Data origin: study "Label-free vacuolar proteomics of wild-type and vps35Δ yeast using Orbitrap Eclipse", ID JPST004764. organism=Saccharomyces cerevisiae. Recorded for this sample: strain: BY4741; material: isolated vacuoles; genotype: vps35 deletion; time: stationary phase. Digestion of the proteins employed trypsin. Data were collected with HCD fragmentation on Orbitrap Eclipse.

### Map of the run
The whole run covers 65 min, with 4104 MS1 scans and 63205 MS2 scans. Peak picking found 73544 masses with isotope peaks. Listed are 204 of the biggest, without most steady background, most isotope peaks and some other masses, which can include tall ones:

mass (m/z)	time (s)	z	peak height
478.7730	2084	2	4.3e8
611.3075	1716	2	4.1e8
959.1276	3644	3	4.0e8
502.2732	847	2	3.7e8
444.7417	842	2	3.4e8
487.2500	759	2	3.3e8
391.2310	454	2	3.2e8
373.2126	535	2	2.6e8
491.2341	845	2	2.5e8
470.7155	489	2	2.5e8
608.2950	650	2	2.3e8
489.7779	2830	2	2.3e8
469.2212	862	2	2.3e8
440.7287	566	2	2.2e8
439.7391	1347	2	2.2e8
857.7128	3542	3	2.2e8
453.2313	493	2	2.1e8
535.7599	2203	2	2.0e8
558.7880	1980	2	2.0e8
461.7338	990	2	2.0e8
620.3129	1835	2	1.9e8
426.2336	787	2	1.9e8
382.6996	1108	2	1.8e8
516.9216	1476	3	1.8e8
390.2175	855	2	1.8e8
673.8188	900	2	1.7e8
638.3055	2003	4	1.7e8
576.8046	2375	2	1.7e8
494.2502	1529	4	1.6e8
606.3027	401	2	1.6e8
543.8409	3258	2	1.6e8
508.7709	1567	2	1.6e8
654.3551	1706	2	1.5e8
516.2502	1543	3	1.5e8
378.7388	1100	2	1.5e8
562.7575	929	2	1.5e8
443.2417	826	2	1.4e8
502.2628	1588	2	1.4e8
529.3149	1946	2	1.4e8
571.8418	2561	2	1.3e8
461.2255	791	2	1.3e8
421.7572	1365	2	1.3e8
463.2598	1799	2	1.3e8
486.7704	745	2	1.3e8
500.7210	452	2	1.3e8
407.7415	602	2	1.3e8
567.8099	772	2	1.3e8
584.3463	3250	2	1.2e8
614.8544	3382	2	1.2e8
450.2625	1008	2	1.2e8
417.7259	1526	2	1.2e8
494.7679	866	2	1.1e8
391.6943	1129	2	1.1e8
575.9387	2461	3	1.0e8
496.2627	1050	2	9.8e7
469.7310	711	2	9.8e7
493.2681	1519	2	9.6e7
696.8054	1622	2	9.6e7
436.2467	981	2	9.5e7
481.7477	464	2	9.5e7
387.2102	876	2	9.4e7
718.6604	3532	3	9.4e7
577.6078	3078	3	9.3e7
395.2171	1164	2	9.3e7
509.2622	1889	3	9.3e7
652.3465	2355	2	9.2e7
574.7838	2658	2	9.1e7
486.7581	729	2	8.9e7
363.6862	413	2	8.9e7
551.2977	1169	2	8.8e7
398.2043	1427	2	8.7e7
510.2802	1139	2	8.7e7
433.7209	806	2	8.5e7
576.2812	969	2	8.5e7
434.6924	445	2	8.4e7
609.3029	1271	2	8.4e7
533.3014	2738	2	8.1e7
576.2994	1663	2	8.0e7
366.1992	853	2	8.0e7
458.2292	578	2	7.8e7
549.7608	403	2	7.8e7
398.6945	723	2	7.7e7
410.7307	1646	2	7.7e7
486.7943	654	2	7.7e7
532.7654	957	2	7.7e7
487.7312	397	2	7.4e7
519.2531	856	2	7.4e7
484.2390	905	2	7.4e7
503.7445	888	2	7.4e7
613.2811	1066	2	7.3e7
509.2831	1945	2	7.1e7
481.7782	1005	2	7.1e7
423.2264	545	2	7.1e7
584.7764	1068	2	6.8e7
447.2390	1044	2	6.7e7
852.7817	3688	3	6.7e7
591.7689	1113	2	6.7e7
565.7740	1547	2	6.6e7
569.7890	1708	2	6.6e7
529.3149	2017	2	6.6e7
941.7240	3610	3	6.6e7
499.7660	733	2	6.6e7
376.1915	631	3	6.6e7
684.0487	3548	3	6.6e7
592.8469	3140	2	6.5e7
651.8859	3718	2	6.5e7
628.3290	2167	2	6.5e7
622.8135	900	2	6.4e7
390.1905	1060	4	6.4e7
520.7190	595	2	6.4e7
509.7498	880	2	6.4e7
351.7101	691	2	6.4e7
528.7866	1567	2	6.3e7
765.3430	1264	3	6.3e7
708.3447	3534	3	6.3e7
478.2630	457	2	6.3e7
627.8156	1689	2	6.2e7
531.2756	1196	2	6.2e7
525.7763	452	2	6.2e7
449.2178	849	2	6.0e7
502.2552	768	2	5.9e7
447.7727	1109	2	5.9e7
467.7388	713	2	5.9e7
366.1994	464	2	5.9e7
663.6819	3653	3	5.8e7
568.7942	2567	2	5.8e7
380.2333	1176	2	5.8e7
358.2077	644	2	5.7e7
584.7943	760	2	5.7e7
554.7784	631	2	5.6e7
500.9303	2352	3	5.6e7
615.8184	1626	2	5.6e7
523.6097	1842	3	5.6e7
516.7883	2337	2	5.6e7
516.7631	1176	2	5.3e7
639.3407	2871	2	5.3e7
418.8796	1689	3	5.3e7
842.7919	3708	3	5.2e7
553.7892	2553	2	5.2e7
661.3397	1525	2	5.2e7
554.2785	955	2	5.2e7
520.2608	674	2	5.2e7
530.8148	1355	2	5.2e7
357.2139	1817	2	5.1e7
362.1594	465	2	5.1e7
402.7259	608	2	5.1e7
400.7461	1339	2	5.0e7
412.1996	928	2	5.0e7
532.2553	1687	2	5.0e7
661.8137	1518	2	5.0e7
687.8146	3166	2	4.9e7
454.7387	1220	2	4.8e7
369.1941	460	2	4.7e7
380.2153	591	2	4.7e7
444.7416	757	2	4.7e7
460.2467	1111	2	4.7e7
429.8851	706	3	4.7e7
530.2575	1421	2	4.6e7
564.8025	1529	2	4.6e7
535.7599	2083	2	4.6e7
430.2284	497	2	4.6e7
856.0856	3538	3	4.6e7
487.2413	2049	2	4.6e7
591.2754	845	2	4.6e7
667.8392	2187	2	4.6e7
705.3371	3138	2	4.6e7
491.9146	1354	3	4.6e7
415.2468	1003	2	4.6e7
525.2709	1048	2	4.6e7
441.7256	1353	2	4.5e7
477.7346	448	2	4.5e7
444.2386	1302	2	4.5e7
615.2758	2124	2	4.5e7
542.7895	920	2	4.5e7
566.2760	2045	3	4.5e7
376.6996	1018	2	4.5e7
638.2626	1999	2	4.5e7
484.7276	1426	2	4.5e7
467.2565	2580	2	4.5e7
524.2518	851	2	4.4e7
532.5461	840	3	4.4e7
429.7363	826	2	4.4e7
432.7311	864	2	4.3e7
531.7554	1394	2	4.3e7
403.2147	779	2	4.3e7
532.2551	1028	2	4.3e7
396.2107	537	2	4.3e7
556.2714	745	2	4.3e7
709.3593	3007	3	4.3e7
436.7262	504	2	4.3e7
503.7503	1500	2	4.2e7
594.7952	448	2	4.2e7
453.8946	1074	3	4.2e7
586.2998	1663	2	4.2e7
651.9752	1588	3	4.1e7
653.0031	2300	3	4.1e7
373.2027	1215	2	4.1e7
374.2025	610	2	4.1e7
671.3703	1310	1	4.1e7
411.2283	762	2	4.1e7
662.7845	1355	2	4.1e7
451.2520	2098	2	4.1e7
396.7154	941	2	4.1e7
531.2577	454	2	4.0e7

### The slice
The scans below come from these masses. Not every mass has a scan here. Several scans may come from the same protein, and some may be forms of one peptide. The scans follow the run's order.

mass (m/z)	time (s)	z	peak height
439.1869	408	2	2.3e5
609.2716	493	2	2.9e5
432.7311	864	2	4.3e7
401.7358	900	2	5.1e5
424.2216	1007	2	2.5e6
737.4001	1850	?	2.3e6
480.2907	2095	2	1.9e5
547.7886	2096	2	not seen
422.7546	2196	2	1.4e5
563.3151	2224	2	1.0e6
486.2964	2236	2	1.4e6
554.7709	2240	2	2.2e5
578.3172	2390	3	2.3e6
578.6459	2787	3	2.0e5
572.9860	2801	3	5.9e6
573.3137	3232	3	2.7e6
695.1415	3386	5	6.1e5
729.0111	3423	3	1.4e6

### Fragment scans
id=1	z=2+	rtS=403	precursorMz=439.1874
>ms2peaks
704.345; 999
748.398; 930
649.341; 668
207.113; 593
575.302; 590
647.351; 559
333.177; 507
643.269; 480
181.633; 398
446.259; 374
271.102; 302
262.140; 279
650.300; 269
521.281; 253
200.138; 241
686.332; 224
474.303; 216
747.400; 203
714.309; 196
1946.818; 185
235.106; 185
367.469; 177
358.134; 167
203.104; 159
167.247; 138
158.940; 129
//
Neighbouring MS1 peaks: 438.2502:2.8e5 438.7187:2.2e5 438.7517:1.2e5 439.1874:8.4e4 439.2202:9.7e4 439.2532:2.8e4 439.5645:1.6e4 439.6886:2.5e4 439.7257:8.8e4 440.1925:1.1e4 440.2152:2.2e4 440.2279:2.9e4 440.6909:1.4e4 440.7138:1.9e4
Assigned peaks: a2 (207.113), b2 (235.106), y2 (271.102), y3 (358.134), y6 (643.269), y7 (714.309)
Match: YAGEVSHD
Certainty: confident

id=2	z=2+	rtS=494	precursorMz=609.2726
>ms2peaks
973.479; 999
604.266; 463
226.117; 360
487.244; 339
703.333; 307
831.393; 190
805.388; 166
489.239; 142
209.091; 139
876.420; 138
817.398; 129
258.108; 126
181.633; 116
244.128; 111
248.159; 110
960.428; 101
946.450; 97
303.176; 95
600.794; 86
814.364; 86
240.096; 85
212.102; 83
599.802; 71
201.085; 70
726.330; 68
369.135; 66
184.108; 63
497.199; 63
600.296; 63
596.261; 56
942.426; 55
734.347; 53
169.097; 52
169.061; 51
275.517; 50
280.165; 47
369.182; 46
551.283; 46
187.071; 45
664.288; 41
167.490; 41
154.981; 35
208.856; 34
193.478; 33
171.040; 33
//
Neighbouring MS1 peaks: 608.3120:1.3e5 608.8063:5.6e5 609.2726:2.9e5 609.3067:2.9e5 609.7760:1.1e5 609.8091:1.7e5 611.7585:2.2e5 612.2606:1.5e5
Assigned peaks: b2-H2O (169.061), b2 (187.071), b3-H2O (240.096), b3 (258.108), y2 (303.176), b4-H2O (369.135), y4 (489.239), b5-H2O (497.199), b6-H2O (596.261), y5 (604.266), y6 (703.333), y7-NH3 (814.364), y7 (831.393), y8-H2O (942.426), y8 (960.428)
Match: EGAEQVDGEQR
Certainty: confident

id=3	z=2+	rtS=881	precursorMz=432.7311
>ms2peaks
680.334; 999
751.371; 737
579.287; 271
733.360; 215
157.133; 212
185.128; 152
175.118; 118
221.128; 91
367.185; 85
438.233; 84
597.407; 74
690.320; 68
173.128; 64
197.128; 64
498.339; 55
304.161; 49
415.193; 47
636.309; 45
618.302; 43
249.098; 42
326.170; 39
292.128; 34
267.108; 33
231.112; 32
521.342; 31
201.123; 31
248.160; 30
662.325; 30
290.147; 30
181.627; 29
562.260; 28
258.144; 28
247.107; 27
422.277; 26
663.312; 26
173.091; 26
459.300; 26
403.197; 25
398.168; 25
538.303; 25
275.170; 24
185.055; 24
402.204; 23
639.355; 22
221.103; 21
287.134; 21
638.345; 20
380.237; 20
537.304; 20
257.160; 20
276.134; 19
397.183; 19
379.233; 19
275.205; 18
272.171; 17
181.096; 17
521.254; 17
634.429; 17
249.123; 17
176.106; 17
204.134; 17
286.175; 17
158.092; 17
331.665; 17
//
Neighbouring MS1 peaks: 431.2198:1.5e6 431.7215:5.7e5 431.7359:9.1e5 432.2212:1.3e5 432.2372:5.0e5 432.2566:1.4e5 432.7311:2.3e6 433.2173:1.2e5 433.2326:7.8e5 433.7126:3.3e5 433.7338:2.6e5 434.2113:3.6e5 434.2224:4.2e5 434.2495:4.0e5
Assigned peaks: a2 (157.133), y1-NH3 (158.092), int. AT (173.091), y1 (175.118), b2 (185.128), int. TF-CO (221.128), int. TF-H2O (231.112), int. TF (249.123), int. FQ (276.134), b3 (286.175), y2-NH3 (287.134), y4++ (290.147), y2 (304.161), y5-H2O++ (331.665), y6-H2O++ (367.185), y3-NH3 (415.193), y4-NH3 (562.260), y4 (579.287), y5-H2O (662.325), y5-NH3 (663.312), y5 (680.334), y6-H2O (733.360), y6 (751.371)
Match: IATFQER
Certainty: confident

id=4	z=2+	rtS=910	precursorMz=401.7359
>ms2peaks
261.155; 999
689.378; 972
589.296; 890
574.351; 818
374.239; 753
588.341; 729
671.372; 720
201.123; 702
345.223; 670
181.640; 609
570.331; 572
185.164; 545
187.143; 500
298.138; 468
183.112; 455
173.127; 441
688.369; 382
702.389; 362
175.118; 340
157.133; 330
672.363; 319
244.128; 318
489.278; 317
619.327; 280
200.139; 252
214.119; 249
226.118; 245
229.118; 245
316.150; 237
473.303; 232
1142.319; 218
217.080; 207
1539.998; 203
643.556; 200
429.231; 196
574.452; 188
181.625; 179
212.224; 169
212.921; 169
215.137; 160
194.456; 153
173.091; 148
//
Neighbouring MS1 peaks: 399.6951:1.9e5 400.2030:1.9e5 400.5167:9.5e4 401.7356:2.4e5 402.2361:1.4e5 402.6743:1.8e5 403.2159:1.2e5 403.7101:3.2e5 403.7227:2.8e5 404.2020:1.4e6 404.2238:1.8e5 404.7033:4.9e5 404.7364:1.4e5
Assigned peaks: a2 (201.123), b2 (229.118), y2-NH3 (244.128), y2 (261.155), int. DTV-H2O (298.138), int. DTV (316.150), y3 (374.239), b4 (429.231), y4 (473.303), y5 (574.351), y6-H2O (671.372), y6-NH3 (672.363), y6 (689.378)
Match: LDTVINK
Certainty: confident

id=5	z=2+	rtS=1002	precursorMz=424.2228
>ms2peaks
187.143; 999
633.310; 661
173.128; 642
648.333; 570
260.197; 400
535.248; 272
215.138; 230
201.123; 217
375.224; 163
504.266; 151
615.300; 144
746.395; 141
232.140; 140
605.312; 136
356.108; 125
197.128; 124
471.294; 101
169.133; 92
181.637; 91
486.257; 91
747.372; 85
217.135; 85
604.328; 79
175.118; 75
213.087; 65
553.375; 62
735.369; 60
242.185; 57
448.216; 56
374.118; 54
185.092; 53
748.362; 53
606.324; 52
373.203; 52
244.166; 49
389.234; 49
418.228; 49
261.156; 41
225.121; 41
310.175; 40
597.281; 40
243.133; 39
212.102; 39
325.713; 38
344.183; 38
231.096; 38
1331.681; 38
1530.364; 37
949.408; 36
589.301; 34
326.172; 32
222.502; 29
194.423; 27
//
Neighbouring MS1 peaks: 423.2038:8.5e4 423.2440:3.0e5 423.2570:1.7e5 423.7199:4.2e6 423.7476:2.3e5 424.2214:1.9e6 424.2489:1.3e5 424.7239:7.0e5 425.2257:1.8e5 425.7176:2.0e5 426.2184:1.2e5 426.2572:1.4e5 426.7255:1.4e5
Assigned peaks: a2 (187.143), b2-H2O (197.128), b2 (215.138), y2-H2O (242.185), int. LE (243.133), y2 (260.197), b3-H2O (326.172), b3 (344.183), int. EED-H2O (356.108), int. EED (374.118), y3 (375.224), y4-H2O (486.257), y4 (504.266), y5-H2O (615.300), y5 (633.310), y6 (746.395)
Match: TLEEDLK
Certainty: confident

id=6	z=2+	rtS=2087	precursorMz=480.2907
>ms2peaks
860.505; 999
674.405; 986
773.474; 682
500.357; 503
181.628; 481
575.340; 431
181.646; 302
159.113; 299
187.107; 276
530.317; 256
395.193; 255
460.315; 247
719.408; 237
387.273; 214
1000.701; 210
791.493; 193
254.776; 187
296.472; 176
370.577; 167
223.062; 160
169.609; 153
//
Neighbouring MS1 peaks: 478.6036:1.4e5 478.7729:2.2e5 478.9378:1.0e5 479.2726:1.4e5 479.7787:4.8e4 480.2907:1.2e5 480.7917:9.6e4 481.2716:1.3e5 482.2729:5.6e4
Assigned peaks: a2 (159.113), b2 (187.107), y4 (460.315), y5 (575.340), y6 (674.405), y7 (773.474), y8 (860.505)
Match: VSVVDLTVK
Certainty: confident

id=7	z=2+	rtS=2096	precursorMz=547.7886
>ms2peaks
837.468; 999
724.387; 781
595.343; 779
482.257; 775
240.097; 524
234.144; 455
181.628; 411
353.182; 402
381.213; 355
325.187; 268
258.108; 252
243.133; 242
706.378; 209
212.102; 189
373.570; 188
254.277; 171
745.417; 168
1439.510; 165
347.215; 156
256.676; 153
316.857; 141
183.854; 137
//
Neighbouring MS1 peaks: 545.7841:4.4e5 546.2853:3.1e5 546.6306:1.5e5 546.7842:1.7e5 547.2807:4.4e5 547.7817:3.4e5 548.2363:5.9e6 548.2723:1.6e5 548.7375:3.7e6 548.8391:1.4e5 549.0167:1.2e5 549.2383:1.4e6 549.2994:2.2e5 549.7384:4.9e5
Assigned peaks: y2 (234.144), b2-H2O (240.097), int. LE (243.133), b2 (258.108), b3-H2O (353.182), y3 (381.213), y4 (482.257), y5 (595.343), y6-H2O (706.378), y6 (724.387), y7 (837.468)
Match: EQLEITFSK
Certainty: confident

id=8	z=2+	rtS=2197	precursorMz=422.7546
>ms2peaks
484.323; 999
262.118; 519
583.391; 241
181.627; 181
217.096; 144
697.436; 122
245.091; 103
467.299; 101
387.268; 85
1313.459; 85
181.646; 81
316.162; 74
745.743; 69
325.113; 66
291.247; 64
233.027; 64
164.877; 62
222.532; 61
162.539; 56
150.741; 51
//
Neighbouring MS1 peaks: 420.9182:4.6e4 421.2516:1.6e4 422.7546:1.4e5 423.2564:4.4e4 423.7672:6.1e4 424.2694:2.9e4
Assigned peaks: b2-NH3 (245.091), b2 (262.118), y3 (387.268), y4-NH3 (467.299), y4 (484.323), y5 (583.391), y6 (697.436)
Match: FNVPVIR
Certainty: confident

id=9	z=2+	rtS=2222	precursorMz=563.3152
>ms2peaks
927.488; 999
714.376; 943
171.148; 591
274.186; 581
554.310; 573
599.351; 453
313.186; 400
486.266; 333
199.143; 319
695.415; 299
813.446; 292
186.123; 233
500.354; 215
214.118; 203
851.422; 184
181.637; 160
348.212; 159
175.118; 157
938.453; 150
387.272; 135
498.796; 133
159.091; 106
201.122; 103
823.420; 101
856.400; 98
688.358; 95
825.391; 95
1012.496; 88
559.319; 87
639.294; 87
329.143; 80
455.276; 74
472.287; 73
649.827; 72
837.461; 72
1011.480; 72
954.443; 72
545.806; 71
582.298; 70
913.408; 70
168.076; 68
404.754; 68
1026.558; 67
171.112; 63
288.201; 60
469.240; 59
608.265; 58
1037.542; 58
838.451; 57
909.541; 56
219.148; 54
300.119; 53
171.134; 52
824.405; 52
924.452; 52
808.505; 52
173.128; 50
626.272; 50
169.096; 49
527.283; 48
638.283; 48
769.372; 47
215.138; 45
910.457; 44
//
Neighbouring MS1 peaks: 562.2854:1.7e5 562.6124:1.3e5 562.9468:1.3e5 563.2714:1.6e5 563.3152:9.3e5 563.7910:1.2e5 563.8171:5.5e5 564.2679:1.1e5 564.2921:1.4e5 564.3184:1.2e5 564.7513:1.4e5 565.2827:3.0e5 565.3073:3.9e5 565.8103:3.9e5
Assigned peaks: a2 (171.148), y1 (175.118), int. VN-CO (186.123), b2 (199.143), int. VN (214.118), y2 (274.186), b3 (313.186), int. NVD (329.143), y4-NH3 (469.240), y4 (486.266), b5 (527.283), parent-H2O++ (554.310), y5 (599.351), y6 (714.376), y7 (813.446), y8-NH3 (910.457), y8 (927.488), y9 (1026.558)
Match: VVNVDLPDVR
Certainty: confident

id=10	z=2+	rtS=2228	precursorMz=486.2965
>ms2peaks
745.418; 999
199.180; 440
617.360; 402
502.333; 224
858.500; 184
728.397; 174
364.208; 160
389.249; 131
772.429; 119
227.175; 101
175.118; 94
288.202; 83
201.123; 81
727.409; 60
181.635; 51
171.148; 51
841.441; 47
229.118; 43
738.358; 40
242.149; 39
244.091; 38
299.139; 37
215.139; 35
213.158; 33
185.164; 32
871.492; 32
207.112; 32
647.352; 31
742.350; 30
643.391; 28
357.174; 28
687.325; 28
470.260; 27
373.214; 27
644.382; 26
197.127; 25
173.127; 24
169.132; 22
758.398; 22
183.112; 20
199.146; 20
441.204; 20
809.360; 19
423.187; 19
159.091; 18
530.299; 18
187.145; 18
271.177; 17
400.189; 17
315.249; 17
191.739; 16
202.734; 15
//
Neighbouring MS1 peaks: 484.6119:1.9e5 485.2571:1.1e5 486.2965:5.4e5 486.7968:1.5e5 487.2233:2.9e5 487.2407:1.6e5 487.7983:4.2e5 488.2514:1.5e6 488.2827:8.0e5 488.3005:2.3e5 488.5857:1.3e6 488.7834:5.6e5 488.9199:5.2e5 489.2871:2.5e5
Assigned peaks: y1 (175.118), int. LT-CO (187.145), int. LT-H2O (197.127), a2 (199.180), int. DL-CO (201.123), int. LT (215.139), b2 (227.175), int. DL (229.118), int. LQ (242.149), int. QD (244.091), y2-NH3 (271.177), y2 (288.202), int. LQD (357.174), y6-H2O++ (364.208), y6++ (373.214), y3 (389.249), b4 (470.260), y4 (502.333), y5 (617.360), y6-H2O (727.409), y6-NH3 (728.397), y6 (745.418), y7 (858.500)
Match: LLQDLTIR
Certainty: tentative
Not ruled out: LLQDITLR [tentative]
Mass alone cannot separate the I and L versions.

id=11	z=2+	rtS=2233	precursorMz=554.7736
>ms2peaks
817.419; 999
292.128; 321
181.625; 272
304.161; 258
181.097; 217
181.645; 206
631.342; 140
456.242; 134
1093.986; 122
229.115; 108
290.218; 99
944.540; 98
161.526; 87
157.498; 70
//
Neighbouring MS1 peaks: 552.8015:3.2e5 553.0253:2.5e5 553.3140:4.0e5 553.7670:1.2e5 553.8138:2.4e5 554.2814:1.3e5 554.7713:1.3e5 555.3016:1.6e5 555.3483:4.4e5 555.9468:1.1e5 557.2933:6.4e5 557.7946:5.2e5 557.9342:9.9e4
Assigned peaks: b2 (292.128), y2 (304.161), y5 (631.342), y6 (817.419)
Match: YQWLVDER
Certainty: fairly confident

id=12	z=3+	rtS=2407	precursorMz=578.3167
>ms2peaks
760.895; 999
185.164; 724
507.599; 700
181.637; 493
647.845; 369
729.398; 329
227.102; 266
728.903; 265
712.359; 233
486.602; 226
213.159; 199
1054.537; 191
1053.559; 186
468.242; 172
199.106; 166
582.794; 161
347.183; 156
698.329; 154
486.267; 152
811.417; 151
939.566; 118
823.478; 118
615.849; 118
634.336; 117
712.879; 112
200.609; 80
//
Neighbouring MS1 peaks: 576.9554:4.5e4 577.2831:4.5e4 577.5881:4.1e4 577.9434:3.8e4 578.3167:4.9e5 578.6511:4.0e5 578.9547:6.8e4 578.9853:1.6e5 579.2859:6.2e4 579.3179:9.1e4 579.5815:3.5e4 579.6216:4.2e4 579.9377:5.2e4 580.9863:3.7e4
Assigned peaks: a2 (185.164), int. PE-CO (199.106), b2 (213.159), int. PE (227.102), int. PELQ (468.242), y13+++ (507.599), y10-NH3++ (582.794), y11-CH4SO++ (615.849), y11++ (647.845), y6 (698.329), y12++ (712.359), y13++ (760.895), y7 (811.417), y9 (1053.559)
Match: VLPELQGK(cam)LTGM(ox)AFR
Certainty: tentative

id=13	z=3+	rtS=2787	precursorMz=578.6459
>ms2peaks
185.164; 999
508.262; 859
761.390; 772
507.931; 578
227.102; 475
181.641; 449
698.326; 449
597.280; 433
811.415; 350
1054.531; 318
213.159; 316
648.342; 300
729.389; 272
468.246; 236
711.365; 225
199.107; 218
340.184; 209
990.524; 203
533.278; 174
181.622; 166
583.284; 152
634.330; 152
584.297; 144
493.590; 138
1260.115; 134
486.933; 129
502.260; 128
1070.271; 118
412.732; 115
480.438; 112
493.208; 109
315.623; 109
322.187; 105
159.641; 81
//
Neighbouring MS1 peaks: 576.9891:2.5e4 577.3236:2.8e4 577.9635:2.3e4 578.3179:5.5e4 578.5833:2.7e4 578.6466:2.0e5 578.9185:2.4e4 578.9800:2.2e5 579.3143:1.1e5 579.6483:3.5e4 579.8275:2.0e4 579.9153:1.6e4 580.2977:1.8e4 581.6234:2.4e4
Assigned peaks: a2 (185.164), int. PE-CO (199.107), b2 (213.159), int. PE (227.102), y2 (322.187), int. LPE (340.184), int. PELQ (468.246), y13+++ (507.931), y13+++ isotope (508.262), y10-NH3++ (583.284), y5 (597.280), y6-CH4SO (634.330), y11++ (648.342), y6 (698.326), int. PELQGK(cm) (711.365), y13-CH4SO++ (729.389), y13++ (761.390), y7 (811.415), y9 (1054.531)
Match: VLPELQGK(cm)LTGM(ox)AFR
Certainty: leaning

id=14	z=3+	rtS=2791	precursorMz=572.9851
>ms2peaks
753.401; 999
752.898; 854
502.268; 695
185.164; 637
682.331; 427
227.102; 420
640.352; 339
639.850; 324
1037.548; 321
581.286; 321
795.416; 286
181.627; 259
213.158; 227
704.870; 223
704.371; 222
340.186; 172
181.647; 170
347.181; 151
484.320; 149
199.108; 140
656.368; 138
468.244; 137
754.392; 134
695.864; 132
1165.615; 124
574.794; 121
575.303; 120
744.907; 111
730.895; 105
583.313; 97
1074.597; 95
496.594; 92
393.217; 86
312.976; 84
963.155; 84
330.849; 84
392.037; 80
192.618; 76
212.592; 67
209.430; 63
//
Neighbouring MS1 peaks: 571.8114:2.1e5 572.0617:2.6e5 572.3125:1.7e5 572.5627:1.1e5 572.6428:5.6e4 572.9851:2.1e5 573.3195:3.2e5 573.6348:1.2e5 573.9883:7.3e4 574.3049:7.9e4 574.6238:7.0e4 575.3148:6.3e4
Assigned peaks: a2 (185.164), int. PE-CO (199.108), b2 (213.158), int. PE (227.102), int. LPE (340.186), y3 (393.217), int. PELQ (468.244), y13+++ (502.268), y10-NH3++ (574.794), y5 (581.286), y10++ (583.313), y11++ (639.850), y11++ isotope (640.352), y6 (682.331), y12-NH3++ (695.864), y12++ (704.371), y12++ isotope (704.870), y13++ (752.898), y13++ isotope (753.401), y7 (795.416), y9 (1037.548), y10 (1165.615)
Match: VLPELQGK(cam)LTGMAFR
Certainty: leaning

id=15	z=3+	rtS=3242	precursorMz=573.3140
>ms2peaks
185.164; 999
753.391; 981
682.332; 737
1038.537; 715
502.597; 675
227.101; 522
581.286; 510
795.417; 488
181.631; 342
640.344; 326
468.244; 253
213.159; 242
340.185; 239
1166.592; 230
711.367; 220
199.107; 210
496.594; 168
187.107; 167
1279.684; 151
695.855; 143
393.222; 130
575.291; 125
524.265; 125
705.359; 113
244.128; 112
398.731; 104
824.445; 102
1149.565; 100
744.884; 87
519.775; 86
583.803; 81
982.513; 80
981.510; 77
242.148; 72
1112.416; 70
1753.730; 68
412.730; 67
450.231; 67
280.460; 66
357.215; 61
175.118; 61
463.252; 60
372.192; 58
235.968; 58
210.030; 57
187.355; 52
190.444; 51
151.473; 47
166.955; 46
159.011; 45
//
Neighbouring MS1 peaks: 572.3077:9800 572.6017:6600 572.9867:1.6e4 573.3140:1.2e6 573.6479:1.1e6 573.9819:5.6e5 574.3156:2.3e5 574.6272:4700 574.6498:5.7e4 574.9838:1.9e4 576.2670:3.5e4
Assigned peaks: y1 (175.118), a2 (185.164), int. PE-CO (199.107), b2 (213.159), int. PE (227.101), int. LQ (242.148), int. GK(cm) (244.128), int. LPE (340.185), int. GK(cm)L (357.215), y3 (393.222), int. PELQ (468.244), y13+++ (502.597), y9++ (519.775), y4 (524.265), y10-NH3++ (575.291), y5 (581.286), y10++ (583.803), y11++ (640.344), y6 (682.332), y12-H2O++ (695.855), int. PELQGK(cm) (711.367), y13-NH3++ (744.884), y13++ (753.391), y7 (795.417), y8 (981.510), y8 isotope (982.513), y9 (1038.537), y10-NH3 (1149.565), y10 (1166.592), y11 (1279.684)
Match: VLPELQGK(cm)LTGMAFR
Certainty: leaning

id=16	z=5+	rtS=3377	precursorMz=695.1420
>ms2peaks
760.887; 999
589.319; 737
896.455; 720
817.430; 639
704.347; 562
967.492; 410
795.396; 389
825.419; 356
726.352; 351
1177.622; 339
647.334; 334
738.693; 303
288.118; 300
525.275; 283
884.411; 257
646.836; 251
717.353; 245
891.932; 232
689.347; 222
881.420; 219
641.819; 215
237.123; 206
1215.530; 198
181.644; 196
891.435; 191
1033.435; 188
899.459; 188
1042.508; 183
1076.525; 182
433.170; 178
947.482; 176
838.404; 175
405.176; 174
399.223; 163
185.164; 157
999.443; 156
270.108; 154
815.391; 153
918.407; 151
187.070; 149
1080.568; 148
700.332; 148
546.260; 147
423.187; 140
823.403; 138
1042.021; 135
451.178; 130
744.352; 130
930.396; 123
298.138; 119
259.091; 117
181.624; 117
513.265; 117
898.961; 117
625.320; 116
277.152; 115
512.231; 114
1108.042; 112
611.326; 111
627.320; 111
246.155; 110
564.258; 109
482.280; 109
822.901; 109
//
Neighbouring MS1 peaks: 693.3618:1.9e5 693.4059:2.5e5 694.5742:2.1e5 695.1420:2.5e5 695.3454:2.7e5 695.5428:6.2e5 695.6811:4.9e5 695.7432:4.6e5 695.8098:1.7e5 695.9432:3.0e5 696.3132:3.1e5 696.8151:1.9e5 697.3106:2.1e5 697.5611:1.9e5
Assigned peaks: a2 (185.164), b5 (513.265), y5 (525.275), b7-NH3 (700.332), b7 (717.353), y20+++ (738.693), y22+++ (795.396), y15++ (822.901), y8-NH3 (823.403), y23+++ (838.404), y24+++ (881.420), y16++ (891.435), y16++ isotope (891.932), y19++ (1042.021)
Match: VINDAFGIEEGLMTTVHSMTATQK(cam)TVDGPSHK
Certainty: doubtful

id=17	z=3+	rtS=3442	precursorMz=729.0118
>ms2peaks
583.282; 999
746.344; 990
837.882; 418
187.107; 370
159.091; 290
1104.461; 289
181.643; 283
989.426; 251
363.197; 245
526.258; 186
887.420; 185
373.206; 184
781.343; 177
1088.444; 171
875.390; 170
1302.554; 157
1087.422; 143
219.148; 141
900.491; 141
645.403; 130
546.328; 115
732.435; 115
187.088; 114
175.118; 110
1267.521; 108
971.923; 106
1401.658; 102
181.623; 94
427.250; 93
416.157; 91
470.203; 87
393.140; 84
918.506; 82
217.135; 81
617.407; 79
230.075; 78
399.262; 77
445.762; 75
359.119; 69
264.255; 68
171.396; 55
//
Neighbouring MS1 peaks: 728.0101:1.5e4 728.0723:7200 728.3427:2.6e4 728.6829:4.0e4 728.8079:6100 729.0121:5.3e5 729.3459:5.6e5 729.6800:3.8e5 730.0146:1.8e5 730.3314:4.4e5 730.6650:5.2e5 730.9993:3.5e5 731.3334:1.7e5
Assigned peaks: Imm-W (159.091), y1 (175.118), int. VS (187.107), a2 (219.148), int. DN (230.075), int. DNE (359.119), y3 (363.197), int. YDN (393.140), int. VK(cm)L (399.262), y4 (526.258), b4 (546.328), y5 (583.282), b5 (645.403), b6 (732.435), y6 (746.344), y7 (875.390), b7-H2O (900.491), b7 (918.506), y8 (989.426), y9-NH3 (1087.422), y9 (1104.461), y10 (1267.521)
Match: FVK(cm)LVSWYDNEYGYSTR
Certainty: leaning

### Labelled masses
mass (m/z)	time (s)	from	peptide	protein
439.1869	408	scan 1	YAGEVSHD	TDH2 (or a close relative)
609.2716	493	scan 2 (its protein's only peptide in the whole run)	EGAEQVDGEQR	PRP9 (rests on one peptide)
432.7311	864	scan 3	IATFQER	TDH2
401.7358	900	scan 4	LDTVINK	CDC39
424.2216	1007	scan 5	TLEEDLK	MSH6
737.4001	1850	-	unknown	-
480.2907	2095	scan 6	VSVVDLTVK	TDH2 (or a close relative)
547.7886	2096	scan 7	EQLEITFSK	MSH6
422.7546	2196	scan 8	FNVPVIR	CDC39
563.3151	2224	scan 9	VVNVDLPDVR	YME1
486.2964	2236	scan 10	LLQDLTIR (I or L uncertain)	MSH6 (or a close relative)
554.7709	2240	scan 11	YQWLVDER	MSH6
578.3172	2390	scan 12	VLPELQGK(cam)LTGM(ox)AFR (only a guess)	TDH2 (or a close relative), if the peptide is right
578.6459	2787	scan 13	VLPELQGK(cm)LTGM(ox)AFR (uncertain)	TDH2 (or a close relative), if the peptide is right
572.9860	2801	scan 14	VLPELQGK(cam)LTGMAFR (uncertain)	TDH2 (or a close relative), if the peptide is right
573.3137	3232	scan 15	VLPELQGK(cm)LTGMAFR (uncertain)	TDH2 (or a close relative), if the peptide is right
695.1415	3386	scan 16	VINDAFGIEEGLMTTVHSMTATQK(cam)TVDGPSHK (only a guess)	TDH2 (or a close relative), if the peptide is right
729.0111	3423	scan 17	FVK(cm)LVSWYDNEYGYSTR (uncertain)	TDH2 (or a close relative), if the peptide is right

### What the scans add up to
- Scans 1, 3 and 6: 3 peptides of Glyceraldehyde-3-phosphate dehydrogenase 2 (TDH2, P00358). These scans cover residues 54-61, 72-78 and 238-246 of its 332 residues. 2 of the peptides could also come from a close relative. Scans 12, 13, 14, 15, 16 and 17 may belong here too.
- Scans 4 and 8: 2 peptides of General negative regulator of transcription subunit 1 (CDC39, P25655). These scans cover residues 468-474 and 1472-1478 of its 2108 residues.
- Scans 5, 7, 10 and 11: 4 peptides of DNA mismatch repair protein MSH6 (MSH6, Q03834). These scans cover residues 277-284, 679-695 and 874-880 of its 1242 residues. 1 of the peptides could also come from a close relative.